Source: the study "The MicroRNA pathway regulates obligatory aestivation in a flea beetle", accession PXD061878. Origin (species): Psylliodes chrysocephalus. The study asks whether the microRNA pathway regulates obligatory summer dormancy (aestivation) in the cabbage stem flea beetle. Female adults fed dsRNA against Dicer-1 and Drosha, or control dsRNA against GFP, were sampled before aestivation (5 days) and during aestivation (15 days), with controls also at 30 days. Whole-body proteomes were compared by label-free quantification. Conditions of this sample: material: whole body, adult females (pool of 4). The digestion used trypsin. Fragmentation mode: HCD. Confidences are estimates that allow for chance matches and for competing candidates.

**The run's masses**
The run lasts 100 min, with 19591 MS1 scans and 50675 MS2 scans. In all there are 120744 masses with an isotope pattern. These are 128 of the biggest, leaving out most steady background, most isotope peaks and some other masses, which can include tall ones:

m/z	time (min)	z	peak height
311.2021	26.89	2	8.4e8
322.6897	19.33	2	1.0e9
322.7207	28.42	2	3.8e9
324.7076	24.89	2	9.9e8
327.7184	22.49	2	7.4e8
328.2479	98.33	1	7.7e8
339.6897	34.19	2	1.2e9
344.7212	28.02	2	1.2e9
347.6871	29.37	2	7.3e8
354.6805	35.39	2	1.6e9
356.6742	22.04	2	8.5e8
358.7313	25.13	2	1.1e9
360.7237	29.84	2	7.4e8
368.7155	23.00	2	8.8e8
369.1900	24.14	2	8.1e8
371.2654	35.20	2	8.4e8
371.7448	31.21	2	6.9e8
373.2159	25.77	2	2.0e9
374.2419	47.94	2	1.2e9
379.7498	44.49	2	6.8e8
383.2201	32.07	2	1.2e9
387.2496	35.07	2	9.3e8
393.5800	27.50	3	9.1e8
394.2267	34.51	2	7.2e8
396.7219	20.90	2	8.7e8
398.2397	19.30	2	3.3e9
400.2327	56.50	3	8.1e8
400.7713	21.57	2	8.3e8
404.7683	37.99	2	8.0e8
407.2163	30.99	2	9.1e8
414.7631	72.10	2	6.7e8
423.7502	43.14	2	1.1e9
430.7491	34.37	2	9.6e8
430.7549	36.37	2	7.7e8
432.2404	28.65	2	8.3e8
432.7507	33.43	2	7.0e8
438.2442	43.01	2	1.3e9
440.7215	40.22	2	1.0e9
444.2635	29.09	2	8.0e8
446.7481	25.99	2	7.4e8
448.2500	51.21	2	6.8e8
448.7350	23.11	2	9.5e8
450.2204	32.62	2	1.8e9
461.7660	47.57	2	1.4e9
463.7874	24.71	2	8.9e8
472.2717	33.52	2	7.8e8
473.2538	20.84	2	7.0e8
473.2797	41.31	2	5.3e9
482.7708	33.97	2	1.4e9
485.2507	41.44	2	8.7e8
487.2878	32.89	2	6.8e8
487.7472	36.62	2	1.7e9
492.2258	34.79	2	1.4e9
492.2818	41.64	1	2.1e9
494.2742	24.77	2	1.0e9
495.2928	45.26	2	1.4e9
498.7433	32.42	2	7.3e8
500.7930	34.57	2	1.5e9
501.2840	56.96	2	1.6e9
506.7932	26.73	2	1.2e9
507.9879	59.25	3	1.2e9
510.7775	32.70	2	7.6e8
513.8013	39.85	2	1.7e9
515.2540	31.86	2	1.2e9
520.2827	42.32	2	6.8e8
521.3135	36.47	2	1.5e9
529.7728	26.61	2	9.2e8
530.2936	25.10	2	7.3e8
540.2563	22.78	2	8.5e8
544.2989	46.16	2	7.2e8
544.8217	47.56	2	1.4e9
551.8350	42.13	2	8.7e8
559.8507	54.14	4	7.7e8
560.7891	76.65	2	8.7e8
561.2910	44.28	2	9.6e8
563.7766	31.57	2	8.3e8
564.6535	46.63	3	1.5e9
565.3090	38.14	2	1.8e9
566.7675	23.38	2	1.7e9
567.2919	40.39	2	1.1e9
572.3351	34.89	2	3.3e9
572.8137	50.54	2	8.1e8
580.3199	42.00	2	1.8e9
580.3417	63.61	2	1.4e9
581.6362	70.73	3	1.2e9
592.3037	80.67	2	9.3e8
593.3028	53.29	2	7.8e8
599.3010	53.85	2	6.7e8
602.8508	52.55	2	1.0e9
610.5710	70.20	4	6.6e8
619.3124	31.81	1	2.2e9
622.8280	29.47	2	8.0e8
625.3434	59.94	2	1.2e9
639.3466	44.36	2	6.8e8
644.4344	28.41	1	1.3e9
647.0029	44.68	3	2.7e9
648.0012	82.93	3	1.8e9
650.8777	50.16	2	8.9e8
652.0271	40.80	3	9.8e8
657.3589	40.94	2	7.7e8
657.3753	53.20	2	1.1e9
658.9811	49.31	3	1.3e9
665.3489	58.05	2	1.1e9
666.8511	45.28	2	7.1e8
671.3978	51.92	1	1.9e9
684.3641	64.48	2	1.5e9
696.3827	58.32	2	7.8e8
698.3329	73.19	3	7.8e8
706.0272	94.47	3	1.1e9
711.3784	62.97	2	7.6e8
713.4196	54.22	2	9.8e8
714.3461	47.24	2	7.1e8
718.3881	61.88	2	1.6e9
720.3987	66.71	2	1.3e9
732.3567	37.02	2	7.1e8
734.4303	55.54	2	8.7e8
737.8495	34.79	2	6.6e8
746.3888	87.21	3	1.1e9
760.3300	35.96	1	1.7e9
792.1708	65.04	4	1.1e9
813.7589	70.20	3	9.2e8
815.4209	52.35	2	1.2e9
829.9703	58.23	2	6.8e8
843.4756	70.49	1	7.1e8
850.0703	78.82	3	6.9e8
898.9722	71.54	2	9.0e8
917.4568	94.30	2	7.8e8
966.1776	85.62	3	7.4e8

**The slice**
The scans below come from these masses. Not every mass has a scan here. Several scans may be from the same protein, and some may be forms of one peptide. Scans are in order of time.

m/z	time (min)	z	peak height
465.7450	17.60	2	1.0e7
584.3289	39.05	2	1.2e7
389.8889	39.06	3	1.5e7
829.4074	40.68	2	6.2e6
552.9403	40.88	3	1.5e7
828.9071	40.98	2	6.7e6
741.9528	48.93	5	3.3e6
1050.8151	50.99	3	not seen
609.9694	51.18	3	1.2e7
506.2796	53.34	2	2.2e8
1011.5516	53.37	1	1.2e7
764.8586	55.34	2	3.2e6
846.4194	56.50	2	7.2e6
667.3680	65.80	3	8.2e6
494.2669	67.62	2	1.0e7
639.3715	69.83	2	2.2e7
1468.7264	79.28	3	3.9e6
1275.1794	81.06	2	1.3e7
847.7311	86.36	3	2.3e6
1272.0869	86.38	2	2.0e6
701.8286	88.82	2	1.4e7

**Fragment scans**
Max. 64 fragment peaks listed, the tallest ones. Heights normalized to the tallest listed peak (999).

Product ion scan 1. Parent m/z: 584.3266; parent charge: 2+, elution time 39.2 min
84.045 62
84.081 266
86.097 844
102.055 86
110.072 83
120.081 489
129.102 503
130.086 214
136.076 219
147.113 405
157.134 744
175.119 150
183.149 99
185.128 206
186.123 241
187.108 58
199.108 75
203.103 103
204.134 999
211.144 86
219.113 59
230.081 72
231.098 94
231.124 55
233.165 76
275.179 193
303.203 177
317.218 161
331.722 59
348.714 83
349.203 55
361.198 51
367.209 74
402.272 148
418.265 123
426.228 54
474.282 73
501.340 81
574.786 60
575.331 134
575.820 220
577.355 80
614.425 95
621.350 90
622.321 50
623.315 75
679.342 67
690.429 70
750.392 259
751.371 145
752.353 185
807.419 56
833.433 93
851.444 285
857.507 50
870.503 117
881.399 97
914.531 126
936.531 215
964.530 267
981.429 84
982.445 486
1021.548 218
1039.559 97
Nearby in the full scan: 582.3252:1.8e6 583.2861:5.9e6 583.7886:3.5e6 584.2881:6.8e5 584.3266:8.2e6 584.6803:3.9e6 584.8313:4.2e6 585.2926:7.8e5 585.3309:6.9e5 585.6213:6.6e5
First choice: RLGFFETLGK - good
Source protein: PurE domain-containing protein (PSYICH_LOCUS7516, A0A9P0GA29)
Ions assigned: 147.113 y1 +K; 204.134 y2 +G; 317.218 y3 +L; 418.265 y4 +T; 474.282 b4; 621.350 b5 +F; 750.392 b6 +E; 851.444 b7 +T; 426.228 b7^2; 964.530 b8 +L; 1021.548 b9 +G; 129.102 y1-H2O; 130.086 y1-NH3; 186.123 y2-H2O; 187.108 y2-NH3; 833.433 b7-H2O; 936.531 a8; 575.331 p-H2O^2; 575.820 p-NH3^2; 203.103 internal ET-CO; 231.098 internal ET; 84.045 immonium E-H2O; 84.081 immonium K-NH3; 86.097 immonium L/I; 102.055 immonium E; 120.081 immonium F

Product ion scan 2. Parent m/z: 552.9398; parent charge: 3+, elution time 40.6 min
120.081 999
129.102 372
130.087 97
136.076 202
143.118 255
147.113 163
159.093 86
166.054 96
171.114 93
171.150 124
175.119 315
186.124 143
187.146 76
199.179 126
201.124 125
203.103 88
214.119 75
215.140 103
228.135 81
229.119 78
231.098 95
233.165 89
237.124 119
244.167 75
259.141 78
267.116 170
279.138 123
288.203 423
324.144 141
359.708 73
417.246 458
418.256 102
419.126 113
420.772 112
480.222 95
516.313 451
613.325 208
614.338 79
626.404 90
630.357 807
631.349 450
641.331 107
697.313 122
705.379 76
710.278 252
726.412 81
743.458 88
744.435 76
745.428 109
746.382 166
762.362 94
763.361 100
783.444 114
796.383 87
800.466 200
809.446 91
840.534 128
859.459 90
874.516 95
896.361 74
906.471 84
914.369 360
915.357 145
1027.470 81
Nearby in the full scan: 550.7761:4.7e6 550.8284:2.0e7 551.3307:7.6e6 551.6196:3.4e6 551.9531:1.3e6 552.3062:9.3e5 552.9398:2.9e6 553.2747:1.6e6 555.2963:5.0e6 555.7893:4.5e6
First choice: KYC(+57.02)EEFGLNVEIR - firm
Source protein: PurE domain-containing protein (PSYICH_LOCUS7516, A0A9P0GA29)
Ions assigned: 175.119 y1 +R; 288.203 y2 +I; 417.246 y3 +E; 516.313 y4 +V; 630.357 y5 +N; 800.466 y7 +GL; 710.278 b5; 914.369 b7 +FG; 613.325 y5-NH3; 726.412 y6-NH3; 896.361 b7-H2O; 143.118 internal GL-CO; 171.114 internal GL; 186.124 internal NV-CO; 201.124 internal VE-CO; 214.119 internal NV; 228.135 internal LN; 229.119 internal VE; 419.126 internal C(+57.02)EE; 120.081 immonium F; 136.076 immonium Y

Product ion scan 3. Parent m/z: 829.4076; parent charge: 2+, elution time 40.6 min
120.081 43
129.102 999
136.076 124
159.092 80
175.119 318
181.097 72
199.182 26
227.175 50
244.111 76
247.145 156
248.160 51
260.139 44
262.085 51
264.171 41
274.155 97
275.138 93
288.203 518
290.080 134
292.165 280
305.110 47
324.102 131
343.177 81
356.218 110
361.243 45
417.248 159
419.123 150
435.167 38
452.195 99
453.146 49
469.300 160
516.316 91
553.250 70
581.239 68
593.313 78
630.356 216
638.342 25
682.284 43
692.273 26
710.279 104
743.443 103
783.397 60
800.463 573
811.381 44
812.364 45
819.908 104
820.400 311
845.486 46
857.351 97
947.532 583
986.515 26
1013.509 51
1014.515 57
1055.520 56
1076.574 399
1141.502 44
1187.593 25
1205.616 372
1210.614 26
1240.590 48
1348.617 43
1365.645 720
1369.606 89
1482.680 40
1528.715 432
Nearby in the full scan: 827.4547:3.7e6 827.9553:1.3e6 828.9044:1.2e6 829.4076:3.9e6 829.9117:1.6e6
First choice: KYC(+57.02)EEFGLNVEIR with an M+1 precursor - firm
Source protein: PurE domain-containing protein (PSYICH_LOCUS7516, A0A9P0GA29)
Ions assigned: 175.119 y1 +R; 288.203 y2 +I; 417.248 y3 +E; 516.316 y4 +V; 630.356 y5 +N; 743.443 y6 +L; 800.463 y7 +G; 947.532 y8 +F; 1076.574 y9 +E; 1205.616 y10 +E; 1365.645 y11 +C(+57.02); 1528.715 y12 +Y; 292.165 b2 +KY; 452.195 b3 +C(+57.02); 581.239 b4 +E; 710.279 b5 +E; 857.351 b6 +F; 1141.502 b9 +GLN; 1369.606 b11 +VE; 1482.680 b12 +I; 1187.593 y10-H2O; 1348.617 y11-NH3; 274.155 b2-H2O; 275.138 b2-NH3; 435.167 b3-NH3; 692.273 b5-H2O; 264.171 a2; 682.284 a5; 819.908 p-H2O^2; 820.400 p-NH3^2; 262.085 internal C(+57.02)E-CO; 290.080 internal C(+57.02)E; 324.102 internal YC(+57.02); 419.123 internal C(+57.02)EE; 453.146 internal YC(+57.02)E; 120.081 immonium F; 136.076 immonium Y

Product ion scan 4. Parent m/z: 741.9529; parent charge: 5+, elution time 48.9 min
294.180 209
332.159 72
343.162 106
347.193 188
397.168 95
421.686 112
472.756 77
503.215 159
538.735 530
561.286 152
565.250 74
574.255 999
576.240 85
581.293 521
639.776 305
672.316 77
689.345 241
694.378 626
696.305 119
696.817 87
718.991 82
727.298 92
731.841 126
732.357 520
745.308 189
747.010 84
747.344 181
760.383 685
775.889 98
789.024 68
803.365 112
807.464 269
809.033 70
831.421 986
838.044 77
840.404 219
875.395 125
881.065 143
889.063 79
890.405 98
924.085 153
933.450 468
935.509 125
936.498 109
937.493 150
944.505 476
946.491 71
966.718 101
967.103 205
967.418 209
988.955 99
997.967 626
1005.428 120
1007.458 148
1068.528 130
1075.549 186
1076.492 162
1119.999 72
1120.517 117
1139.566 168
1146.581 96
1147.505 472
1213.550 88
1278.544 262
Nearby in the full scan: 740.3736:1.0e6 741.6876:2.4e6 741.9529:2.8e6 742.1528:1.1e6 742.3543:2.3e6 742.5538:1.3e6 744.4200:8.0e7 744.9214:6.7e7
First choice: FSPPKHETFFKDDANHDPQWSEEQIISAEFK with an M+1 precursor - good
Source protein: PurE domain-containing protein (PSYICH_LOCUS7516, A0A9P0GA29)
Ions assigned: 294.180 y2 +FK; 581.293 y5 +SAE; 807.464 y7 +II; 935.509 y8 +Q; 332.159 b3 +FSP; 694.378 b6 +PKH; 1007.458 b17^2; 1119.999 b19^2 +PQ; 747.010 b19^3; 809.033 b20^3 +W; 838.044 b21^3 +S; 881.065 b22^3 +E; 924.085 b23^3 +E; 747.344 b19^3 isotope

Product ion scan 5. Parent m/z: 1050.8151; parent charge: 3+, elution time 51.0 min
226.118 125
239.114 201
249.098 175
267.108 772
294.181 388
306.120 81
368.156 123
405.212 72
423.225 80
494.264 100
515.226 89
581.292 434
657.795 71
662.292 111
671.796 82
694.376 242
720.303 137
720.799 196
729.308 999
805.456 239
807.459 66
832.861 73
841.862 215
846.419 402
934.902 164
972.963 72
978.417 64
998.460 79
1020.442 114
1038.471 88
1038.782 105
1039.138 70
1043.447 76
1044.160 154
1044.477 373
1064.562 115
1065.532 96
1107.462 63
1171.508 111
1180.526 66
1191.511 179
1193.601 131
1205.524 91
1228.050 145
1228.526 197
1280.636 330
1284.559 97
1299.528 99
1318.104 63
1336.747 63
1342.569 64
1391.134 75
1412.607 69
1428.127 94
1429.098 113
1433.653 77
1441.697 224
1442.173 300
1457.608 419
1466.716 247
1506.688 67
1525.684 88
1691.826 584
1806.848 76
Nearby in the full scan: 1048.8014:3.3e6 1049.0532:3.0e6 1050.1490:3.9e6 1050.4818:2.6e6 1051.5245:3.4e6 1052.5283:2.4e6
First choice: HETFFKDDANHDPQWSEEQIISAEFK with an M+2 precursor - firm
Source protein: PurE domain-containing protein (PSYICH_LOCUS7516, A0A9P0GA29)
Ions assigned: 294.181 y2 +FK; 423.225 y3 +E; 494.264 y4 +A; 581.292 y5 +S; 694.376 y6 +I; 807.459 y7 +I; 1064.562 y9 +EQ; 1193.601 y10 +E; 1280.636 y11 +S; 1466.716 y12 +W; 1691.826 y14 +PQ; 846.419 y14^2; 1806.848 y15 +D; 1391.134 y23^2; 267.108 b2 +HE; 368.156 b3 +T; 515.226 b4 +F; 662.292 b5 +F; 1020.442 b8 +KDD; 1205.524 b10 +AN; 1342.569 b11 +H; 671.796 b11^2; 1457.608 b12 +D; 729.308 b12^2; 841.862 b14^2 +PQ; 934.902 b15^2 +W; 978.417 b16^2 +S; 1107.462 b18^2 +EE; 1428.127 b24^2; 405.212 y3-H2O; 249.098 b2-H2O; 720.303 b12-H2O^2; 720.799 b12-NH3^2; 832.861 b14-H2O^2; 239.114 a2; 1044.477 p-NH3^3; 226.118 internal PQ

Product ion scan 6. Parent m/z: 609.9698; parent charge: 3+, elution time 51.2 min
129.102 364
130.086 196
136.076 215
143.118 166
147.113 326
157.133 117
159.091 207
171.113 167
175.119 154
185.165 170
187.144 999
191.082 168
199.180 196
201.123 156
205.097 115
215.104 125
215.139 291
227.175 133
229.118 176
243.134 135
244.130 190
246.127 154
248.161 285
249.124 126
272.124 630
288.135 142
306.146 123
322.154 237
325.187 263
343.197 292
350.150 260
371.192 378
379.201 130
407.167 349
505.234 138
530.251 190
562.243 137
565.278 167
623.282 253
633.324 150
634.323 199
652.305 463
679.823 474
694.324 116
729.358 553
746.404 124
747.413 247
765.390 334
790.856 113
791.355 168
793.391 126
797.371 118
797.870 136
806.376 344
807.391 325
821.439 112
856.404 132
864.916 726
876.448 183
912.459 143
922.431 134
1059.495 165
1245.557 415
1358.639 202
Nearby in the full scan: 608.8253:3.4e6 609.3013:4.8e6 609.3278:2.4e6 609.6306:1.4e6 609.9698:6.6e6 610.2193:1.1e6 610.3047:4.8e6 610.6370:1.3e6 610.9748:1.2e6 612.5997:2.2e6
First choice: VN(+0.98)GVVIGEHEVEWMTK - firm
Source protein: PurE domain-containing protein (PSYICH_LOCUS7516, A0A9P0GA29)
Ions assigned: 147.113 y1 +K; 248.161 y2 +T; 379.201 y3 +M; 565.278 y4 +W; 694.324 y5 +E; 793.391 y6 +V; 922.431 y7 +E; 1059.495 y8 +H; 530.251 y8^2; 1245.557 y10 +GE; 623.282 y10^2; 1358.639 y11 +I; 679.823 y11^2; 729.358 y12^2 +V; 864.916 y15^2 +N(+0.98)GV; 215.104 b2 +VN(+0.98); 272.124 b3 +G; 371.192 b4 +V; 129.102 y1-H2O; 130.086 y1-NH3; 856.404 y15-NH3^2; 244.130 a3; 343.197 a4; 143.118 internal IG-CO; 171.113 internal IG; 201.123 internal EV-CO; 229.118 internal EV; 159.091 immonium W

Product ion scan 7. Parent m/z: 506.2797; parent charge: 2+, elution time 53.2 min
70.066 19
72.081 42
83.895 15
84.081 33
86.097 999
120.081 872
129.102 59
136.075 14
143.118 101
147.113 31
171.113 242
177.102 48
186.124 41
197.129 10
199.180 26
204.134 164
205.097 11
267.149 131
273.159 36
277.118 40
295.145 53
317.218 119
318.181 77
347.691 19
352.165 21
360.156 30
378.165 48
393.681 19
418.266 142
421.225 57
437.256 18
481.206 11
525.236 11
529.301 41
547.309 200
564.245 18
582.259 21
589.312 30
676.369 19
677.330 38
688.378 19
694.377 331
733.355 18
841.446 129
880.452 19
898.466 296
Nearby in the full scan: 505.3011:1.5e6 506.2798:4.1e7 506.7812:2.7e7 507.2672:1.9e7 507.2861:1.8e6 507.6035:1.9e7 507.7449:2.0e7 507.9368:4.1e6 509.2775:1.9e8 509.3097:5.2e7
Against scan 1, this peptide measures about 156.09 Da lighter. Recurring here: scan 1's y1, y2, y3 and y4. Moved by the same mass: that scan's b4 to 318.181 (b3 here).
First choice: LGFFETLGK - firm
Source protein: PurE domain-containing protein (PSYICH_LOCUS7516, A0A9P0GA29)
Ions assigned: 147.113 y1 +K; 204.134 y2 +G; 317.218 y3 +L; 418.266 y4 +T; 547.309 y5 +E; 694.377 y6 +F; 347.691 y6^2; 841.446 y7 +F; 421.225 y7^2; 898.466 y8 +G; 171.113 b2 +LG; 318.181 b3 +F; 129.102 y1-H2O; 186.124 y2-H2O; 529.301 y5-H2O; 676.369 y6-H2O; 880.452 y8-H2O; 677.330 b6-H2O; 143.118 a2; 177.102 internal GF-CO; 205.097 internal GF; 267.149 internal FF-CO; 277.118 internal FE; 295.145 internal FF; 352.165 internal GFF; 360.156 internal FET-H2O; 378.165 internal FET; 481.206 internal GFFE; 525.236 internal FFET; 84.081 immonium K-NH3; 86.097 immonium L/I; 120.081 immonium F

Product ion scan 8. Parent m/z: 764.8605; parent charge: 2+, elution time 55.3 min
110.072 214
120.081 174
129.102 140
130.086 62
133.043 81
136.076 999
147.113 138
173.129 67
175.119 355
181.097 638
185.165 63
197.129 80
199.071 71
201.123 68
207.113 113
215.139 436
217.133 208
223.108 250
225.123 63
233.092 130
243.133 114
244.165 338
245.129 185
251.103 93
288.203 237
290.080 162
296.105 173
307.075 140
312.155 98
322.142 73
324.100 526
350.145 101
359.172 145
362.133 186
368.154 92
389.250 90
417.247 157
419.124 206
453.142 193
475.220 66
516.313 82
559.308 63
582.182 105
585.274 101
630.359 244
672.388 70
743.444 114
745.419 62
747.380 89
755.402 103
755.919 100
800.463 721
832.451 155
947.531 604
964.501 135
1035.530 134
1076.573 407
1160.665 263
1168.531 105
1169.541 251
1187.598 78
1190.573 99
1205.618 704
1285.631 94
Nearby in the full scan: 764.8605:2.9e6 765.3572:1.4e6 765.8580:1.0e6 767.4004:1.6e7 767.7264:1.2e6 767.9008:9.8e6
Compared with scan 2, the neutral mass is about 128.09 Da lighter. Shared peaks include scan 2's y1, y2, y3, y4, y5 and y7. Shifted by that mass: scan 2's b5 to 582.182 (b4 here).
First choice: YC(+57.02)EEFGLNVEIR - firm
Source protein: PurE domain-containing protein (PSYICH_LOCUS7516, A0A9P0GA29)
Ions assigned: 175.119 y1 +R; 288.203 y2 +I; 417.247 y3 +E; 516.313 y4 +V; 630.359 y5 +N; 743.444 y6 +L; 800.463 y7 +G; 947.531 y8 +F; 1076.573 y9 +E; 1205.618 y10 +E; 324.100 b2 +YC(+57.02); 453.142 b3 +E; 582.182 b4 +E; 1187.598 y10-H2O; 296.105 a2; 290.080 internal C(+57.02)E; 419.124 internal C(+57.02)EE; 120.081 immonium F; 133.043 immonium C(cam); 136.076 immonium Y
Likely also present: EISYAYEILSDPK [z=2] - 147.113 y1; 243.133 b2; 244.165 y2; 559.308 y5; 672.388 y6; 964.501 y8; 1035.530 y9; 1285.631 y11

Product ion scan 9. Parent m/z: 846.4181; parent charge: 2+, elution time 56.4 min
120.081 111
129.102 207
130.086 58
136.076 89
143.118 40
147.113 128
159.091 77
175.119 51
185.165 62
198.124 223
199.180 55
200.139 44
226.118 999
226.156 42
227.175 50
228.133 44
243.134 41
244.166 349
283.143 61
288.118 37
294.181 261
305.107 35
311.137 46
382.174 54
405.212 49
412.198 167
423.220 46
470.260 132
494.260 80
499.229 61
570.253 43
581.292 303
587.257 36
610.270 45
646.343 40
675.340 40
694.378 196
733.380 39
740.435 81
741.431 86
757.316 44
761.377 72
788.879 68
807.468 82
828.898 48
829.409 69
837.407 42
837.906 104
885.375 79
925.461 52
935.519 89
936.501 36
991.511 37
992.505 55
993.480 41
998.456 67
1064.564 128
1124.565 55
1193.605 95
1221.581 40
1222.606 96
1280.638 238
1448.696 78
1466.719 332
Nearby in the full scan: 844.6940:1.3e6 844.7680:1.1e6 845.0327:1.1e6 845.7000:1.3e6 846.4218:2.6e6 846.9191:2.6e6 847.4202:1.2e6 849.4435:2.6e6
First choice: PQWSEEQIISAEFK - firm
Source protein: PurE domain-containing protein (PSYICH_LOCUS7516, A0A9P0GA29)
Ions assigned: 147.113 y1 +K; 294.181 y2 +F; 423.220 y3 +E; 494.260 y4 +A; 581.292 y5 +S; 694.378 y6 +I; 807.468 y7 +I; 935.519 y8 +Q; 1064.564 y9 +E; 1193.605 y10 +E; 1280.638 y11 +S; 1466.719 y12 +W; 226.118 b2 +PQ; 412.198 b3 +W; 499.229 b4 +S; 757.316 b6 +EE; 885.375 b7 +Q; 998.456 b8 +I; 129.102 y1-H2O; 130.086 y1-NH3; 405.212 y3-H2O; 1448.696 y12-H2O; 788.879 y13-H2O^2; 198.124 a2; 837.407 p-H2O^2; 837.906 p-NH3^2; 199.180 internal II-CO; 227.175 internal II; 288.118 internal SAE; 120.081 immonium F; 159.091 immonium W

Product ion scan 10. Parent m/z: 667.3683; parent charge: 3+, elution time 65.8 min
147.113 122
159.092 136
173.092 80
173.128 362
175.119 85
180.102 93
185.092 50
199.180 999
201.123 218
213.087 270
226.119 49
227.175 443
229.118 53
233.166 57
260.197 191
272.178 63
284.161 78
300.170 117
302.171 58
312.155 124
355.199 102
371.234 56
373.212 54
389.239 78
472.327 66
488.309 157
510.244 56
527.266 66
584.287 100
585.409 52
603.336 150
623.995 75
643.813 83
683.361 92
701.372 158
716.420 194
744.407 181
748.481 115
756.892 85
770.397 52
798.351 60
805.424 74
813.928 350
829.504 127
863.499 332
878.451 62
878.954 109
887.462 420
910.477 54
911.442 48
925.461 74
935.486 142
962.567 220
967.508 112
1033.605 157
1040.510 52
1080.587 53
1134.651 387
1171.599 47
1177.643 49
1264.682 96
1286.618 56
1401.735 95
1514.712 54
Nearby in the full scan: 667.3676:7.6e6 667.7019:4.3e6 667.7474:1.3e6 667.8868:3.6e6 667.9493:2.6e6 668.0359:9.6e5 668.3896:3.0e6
First choice: LIFPQHSNSFLLDVELK - firm
Source protein: Cysteine and histidine-rich domain-containing protein (PSYICH_LOCUS2764, A0A9P0CKL3)
Ions assigned: 147.113 y1 +K; 260.197 y2 +L; 389.239 y3 +E; 488.309 y4 +V; 603.336 y5 +D; 302.171 y5^2; 716.420 y6 +L; 829.504 y7 +L; 1177.643 y10 +NSF; 1264.682 y11 +S; 1401.735 y12 +H; 701.372 y12^2; 813.928 y14^2 +PQ; 887.462 y15^2 +F; 227.175 b2 +LI; 1171.599 b10; 756.892 b13^2 +LLD; 878.451 y15-H2O^2; 878.954 y15-NH3^2; 935.486 y16-NH3^2; 199.180 a2; 226.119 internal PQ; 229.118 internal LD; 510.244 internal FPQH
Likely also present: TVTAVDYLAIIR [z=2] - 175.119 y1; 201.123 b2; 472.327 y4; 585.409 y5; 863.499 y7; 962.567 y8; 1033.605 y9; 1134.651 y10

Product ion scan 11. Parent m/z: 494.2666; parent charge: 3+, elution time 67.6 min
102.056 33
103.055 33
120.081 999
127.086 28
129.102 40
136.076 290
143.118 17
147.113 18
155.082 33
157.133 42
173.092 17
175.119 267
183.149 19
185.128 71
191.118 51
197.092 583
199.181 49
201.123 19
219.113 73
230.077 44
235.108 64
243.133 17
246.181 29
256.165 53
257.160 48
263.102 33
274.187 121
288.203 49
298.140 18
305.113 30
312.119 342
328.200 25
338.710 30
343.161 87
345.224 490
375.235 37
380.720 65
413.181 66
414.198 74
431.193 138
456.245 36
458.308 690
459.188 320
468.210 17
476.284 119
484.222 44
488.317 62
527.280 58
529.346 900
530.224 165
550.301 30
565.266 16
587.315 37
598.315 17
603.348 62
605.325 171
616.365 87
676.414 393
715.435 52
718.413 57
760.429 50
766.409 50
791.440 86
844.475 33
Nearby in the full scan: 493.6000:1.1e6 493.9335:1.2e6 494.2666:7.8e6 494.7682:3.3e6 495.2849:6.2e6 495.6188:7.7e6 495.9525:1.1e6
First choice: no confident match

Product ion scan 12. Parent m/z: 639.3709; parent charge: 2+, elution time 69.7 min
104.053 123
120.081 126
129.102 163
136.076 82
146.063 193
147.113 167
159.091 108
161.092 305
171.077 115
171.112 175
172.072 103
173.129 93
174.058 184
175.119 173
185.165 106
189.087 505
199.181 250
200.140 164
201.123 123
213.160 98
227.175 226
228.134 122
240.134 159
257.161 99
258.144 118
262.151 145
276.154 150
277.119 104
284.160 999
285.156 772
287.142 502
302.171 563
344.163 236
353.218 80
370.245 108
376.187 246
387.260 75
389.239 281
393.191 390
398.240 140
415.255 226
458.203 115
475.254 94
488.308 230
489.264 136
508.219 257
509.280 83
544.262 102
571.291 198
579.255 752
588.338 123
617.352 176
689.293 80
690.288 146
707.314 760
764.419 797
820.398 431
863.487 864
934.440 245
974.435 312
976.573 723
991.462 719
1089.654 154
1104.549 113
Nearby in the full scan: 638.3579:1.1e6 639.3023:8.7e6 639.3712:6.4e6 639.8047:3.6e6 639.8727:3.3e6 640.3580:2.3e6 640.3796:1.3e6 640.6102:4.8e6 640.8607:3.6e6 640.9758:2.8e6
First choice: TSILVFEVLEK - firm
Source protein: PurE domain-containing protein (PSYICH_LOCUS7516, A0A9P0GA29)
Ions assigned: 147.113 y1 +K; 276.154 y2 +E; 389.239 y3 +L; 488.308 y4 +V; 617.352 y5 +E; 764.419 y6 +F; 863.487 y7 +V; 976.573 y8 +L; 1089.654 y9 +I; 189.087 b2 +TS; 302.171 b3 +I; 415.255 b4 +L; 129.102 y1-H2O; 258.144 y2-H2O; 171.077 b2-H2O; 284.160 b3-H2O; 161.092 a2; 387.260 a4; 376.187 internal VFE; 475.254 internal VFEV; 120.081 immonium F

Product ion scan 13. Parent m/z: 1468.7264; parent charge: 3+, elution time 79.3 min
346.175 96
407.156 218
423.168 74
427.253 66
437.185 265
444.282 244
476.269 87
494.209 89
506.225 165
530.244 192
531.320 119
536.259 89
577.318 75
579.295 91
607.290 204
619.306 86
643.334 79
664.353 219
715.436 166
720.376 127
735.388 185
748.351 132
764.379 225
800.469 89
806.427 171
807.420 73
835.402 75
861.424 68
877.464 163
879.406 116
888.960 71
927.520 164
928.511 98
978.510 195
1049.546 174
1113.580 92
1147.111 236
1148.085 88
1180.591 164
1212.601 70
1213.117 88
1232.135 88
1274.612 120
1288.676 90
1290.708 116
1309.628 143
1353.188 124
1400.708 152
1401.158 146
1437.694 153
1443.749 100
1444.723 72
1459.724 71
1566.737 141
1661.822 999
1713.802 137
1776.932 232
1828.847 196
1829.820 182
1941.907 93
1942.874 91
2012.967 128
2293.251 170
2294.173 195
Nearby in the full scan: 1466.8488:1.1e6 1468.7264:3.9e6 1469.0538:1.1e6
First choice: none found

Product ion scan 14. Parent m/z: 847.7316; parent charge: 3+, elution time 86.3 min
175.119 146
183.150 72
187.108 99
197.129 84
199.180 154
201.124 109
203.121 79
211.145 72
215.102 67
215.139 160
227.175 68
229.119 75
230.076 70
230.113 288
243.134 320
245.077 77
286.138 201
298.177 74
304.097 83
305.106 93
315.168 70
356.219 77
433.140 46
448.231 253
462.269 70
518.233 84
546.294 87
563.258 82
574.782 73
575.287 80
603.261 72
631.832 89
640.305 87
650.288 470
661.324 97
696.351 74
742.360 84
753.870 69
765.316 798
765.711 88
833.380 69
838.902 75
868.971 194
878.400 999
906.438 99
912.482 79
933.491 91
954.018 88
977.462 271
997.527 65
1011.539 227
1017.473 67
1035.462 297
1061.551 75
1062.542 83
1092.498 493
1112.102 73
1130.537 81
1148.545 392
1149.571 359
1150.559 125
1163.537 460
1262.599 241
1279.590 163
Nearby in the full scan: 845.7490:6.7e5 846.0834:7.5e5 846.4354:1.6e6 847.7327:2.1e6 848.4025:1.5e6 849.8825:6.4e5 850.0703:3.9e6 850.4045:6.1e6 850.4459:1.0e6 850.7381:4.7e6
First choice: IEFGVDSTGELMVADVIDSDSWR - firm
Source protein: PurE domain-containing protein (PSYICH_LOCUS7516, A0A9P0GA29)
Ions assigned: 175.119 y1 +R; 448.231 y3 +SW; 563.258 y4 +D; 650.288 y5 +S; 765.316 y6 +D; 878.400 y7 +I; 977.462 y8 +V; 1092.498 y9 +D; 1163.537 y10 +A; 1262.599 y11 +V; 753.870 y13^2 +LM; 243.134 b2 +IE; 546.294 b5 +FGV; 661.324 b6 +D; 1035.462 b10; 1148.545 b11 +L; 1279.590 b12 +M; 1130.537 b11-H2O; 215.139 a2; 187.108 internal VD-CO; 201.124 internal ID-CO; 215.102 internal VD; 229.119 internal ID; 286.138 internal VAD

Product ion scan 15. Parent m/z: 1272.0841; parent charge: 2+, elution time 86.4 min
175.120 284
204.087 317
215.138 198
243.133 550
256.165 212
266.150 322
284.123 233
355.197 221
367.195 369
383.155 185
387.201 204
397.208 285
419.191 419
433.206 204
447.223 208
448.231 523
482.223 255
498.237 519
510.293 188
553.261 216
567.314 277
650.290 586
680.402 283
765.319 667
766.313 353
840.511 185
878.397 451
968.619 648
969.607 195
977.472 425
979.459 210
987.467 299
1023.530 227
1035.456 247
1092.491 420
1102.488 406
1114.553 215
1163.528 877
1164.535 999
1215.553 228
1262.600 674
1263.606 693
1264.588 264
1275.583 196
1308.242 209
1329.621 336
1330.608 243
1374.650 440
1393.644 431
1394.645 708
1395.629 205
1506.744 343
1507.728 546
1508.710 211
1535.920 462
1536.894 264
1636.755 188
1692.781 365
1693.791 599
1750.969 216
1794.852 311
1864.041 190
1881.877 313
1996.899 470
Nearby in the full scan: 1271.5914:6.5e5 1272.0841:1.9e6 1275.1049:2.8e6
First choice: IEFGVDSTGELMVADVIDSDSWR with an M+2 precursor - good
Source protein: PurE domain-containing protein (PSYICH_LOCUS7516, A0A9P0GA29)
Ions assigned: 175.120 y1 +R; 448.231 y3 +SW; 650.290 y5 +SD; 765.319 y6 +D; 878.397 y7 +I; 977.472 y8 +V; 1092.491 y9 +D; 1163.528 y10 +A; 1262.600 y11 +V; 1393.644 y12 +M; 1506.744 y13 +L; 1692.781 y15 +GE; 243.133 b2 +IE; 447.223 b4 +FG; 1035.456 b10; 215.138 a2; 419.191 internal FGVD; 433.206 internal EFGV; 1164.535 y10 isotope; 1263.606 y11 isotope; 1394.645 y12 isotope; 1693.791 y15 isotope

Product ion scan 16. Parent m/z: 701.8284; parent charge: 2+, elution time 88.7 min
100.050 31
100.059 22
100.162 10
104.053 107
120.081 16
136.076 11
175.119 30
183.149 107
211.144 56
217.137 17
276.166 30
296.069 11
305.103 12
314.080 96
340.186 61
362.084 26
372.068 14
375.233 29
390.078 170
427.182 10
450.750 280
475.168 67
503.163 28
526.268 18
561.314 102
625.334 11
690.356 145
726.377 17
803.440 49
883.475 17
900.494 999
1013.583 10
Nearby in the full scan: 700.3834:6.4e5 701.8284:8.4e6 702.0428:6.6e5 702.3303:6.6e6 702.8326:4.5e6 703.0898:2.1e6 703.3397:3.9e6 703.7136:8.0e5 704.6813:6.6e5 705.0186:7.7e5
First choice: C(+39.99)DMIPIEWVTR - fair
Source protein: PurE domain-containing protein (PSYICH_LOCUS7516, A0A9P0GA29), if the peptide is right
Ions assigned: 175.119 y1 +R; 276.166 y2 +T; 375.233 y3 +V; 561.314 y4 +W; 690.356 y5 +E; 803.440 y6 +I; 900.494 y7 +P; 450.750 y7^2; 1013.583 y8 +I; 390.078 b3 +C(+39.99)DM; 503.163 b4 +I; 883.475 y7-NH3; 372.068 b3-H2O; 362.084 a3; 475.168 a4; 183.149 internal IP-CO; 211.144 internal IP; 340.186 internal PIE; 526.268 internal PIEW; 625.334 internal PIEWV; 726.377 internal PIEWVT; 104.053 immonium M

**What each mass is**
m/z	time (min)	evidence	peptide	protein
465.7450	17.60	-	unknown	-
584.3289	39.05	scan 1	RLGFFETLGK	PurE domain-containing protein (A0A9P0GA29)
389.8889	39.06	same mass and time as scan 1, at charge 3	RLGFFETLGK	PurE domain-containing protein (A0A9P0GA29)
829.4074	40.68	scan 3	KYC(+57.02)EEFGLNVEIR with an M+1 precursor	PurE domain-containing protein (A0A9P0GA29)
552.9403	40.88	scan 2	KYC(+57.02)EEFGLNVEIR	PurE domain-containing protein (A0A9P0GA29)
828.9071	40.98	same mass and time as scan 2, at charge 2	KYC(+57.02)EEFGLNVEIR	PurE domain-containing protein (A0A9P0GA29)
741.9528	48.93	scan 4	FSPPKHETFFKDDANHDPQWSEEQIISAEFK with an M+1 precursor	PurE domain-containing protein (A0A9P0GA29)
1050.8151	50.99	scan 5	HETFFKDDANHDPQWSEEQIISAEFK with an M+2 precursor	PurE domain-containing protein (A0A9P0GA29)
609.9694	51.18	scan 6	VN(+0.98)GVVIGEHEVEWMTK	PurE domain-containing protein (A0A9P0GA29)
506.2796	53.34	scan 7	LGFFETLGK	PurE domain-containing protein (A0A9P0GA29)
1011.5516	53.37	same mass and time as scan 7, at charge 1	LGFFETLGK	PurE domain-containing protein (A0A9P0GA29)
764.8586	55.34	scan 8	YC(+57.02)EEFGLNVEIR	PurE domain-containing protein (A0A9P0GA29)
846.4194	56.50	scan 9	PQWSEEQIISAEFK	PurE domain-containing protein (A0A9P0GA29)
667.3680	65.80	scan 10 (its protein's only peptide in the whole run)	LIFPQHSNSFLLDVELK	Cysteine and histidine-rich domain-containing protein (A0A9P0CKL3) (rests on one peptide)
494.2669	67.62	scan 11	unknown	-
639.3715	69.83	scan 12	TSILVFEVLEK	PurE domain-containing protein (A0A9P0GA29)
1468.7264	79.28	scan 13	unknown	-
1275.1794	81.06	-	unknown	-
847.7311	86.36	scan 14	IEFGVDSTGELMVADVIDSDSWR	PurE domain-containing protein (A0A9P0GA29)
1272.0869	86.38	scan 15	IEFGVDSTGELMVADVIDSDSWR with an M+2 precursor	PurE domain-containing protein (A0A9P0GA29)
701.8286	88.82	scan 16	C(+39.99)DMIPIEWVTR (uncertain)	PurE domain-containing protein (A0A9P0GA29), if the peptide is right

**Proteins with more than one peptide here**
- Scans 1, 2, 3, 4, 5, 6, 7, 8, 9, 12, 14 and 15: 10 peptides of PurE domain-containing protein (PSYICH_LOCUS7516, A0A9P0GA29). These scans cover residues 127-184, 198-220, 290-302 and 410-419 of its 426 residues. Scan 16 may belong here too.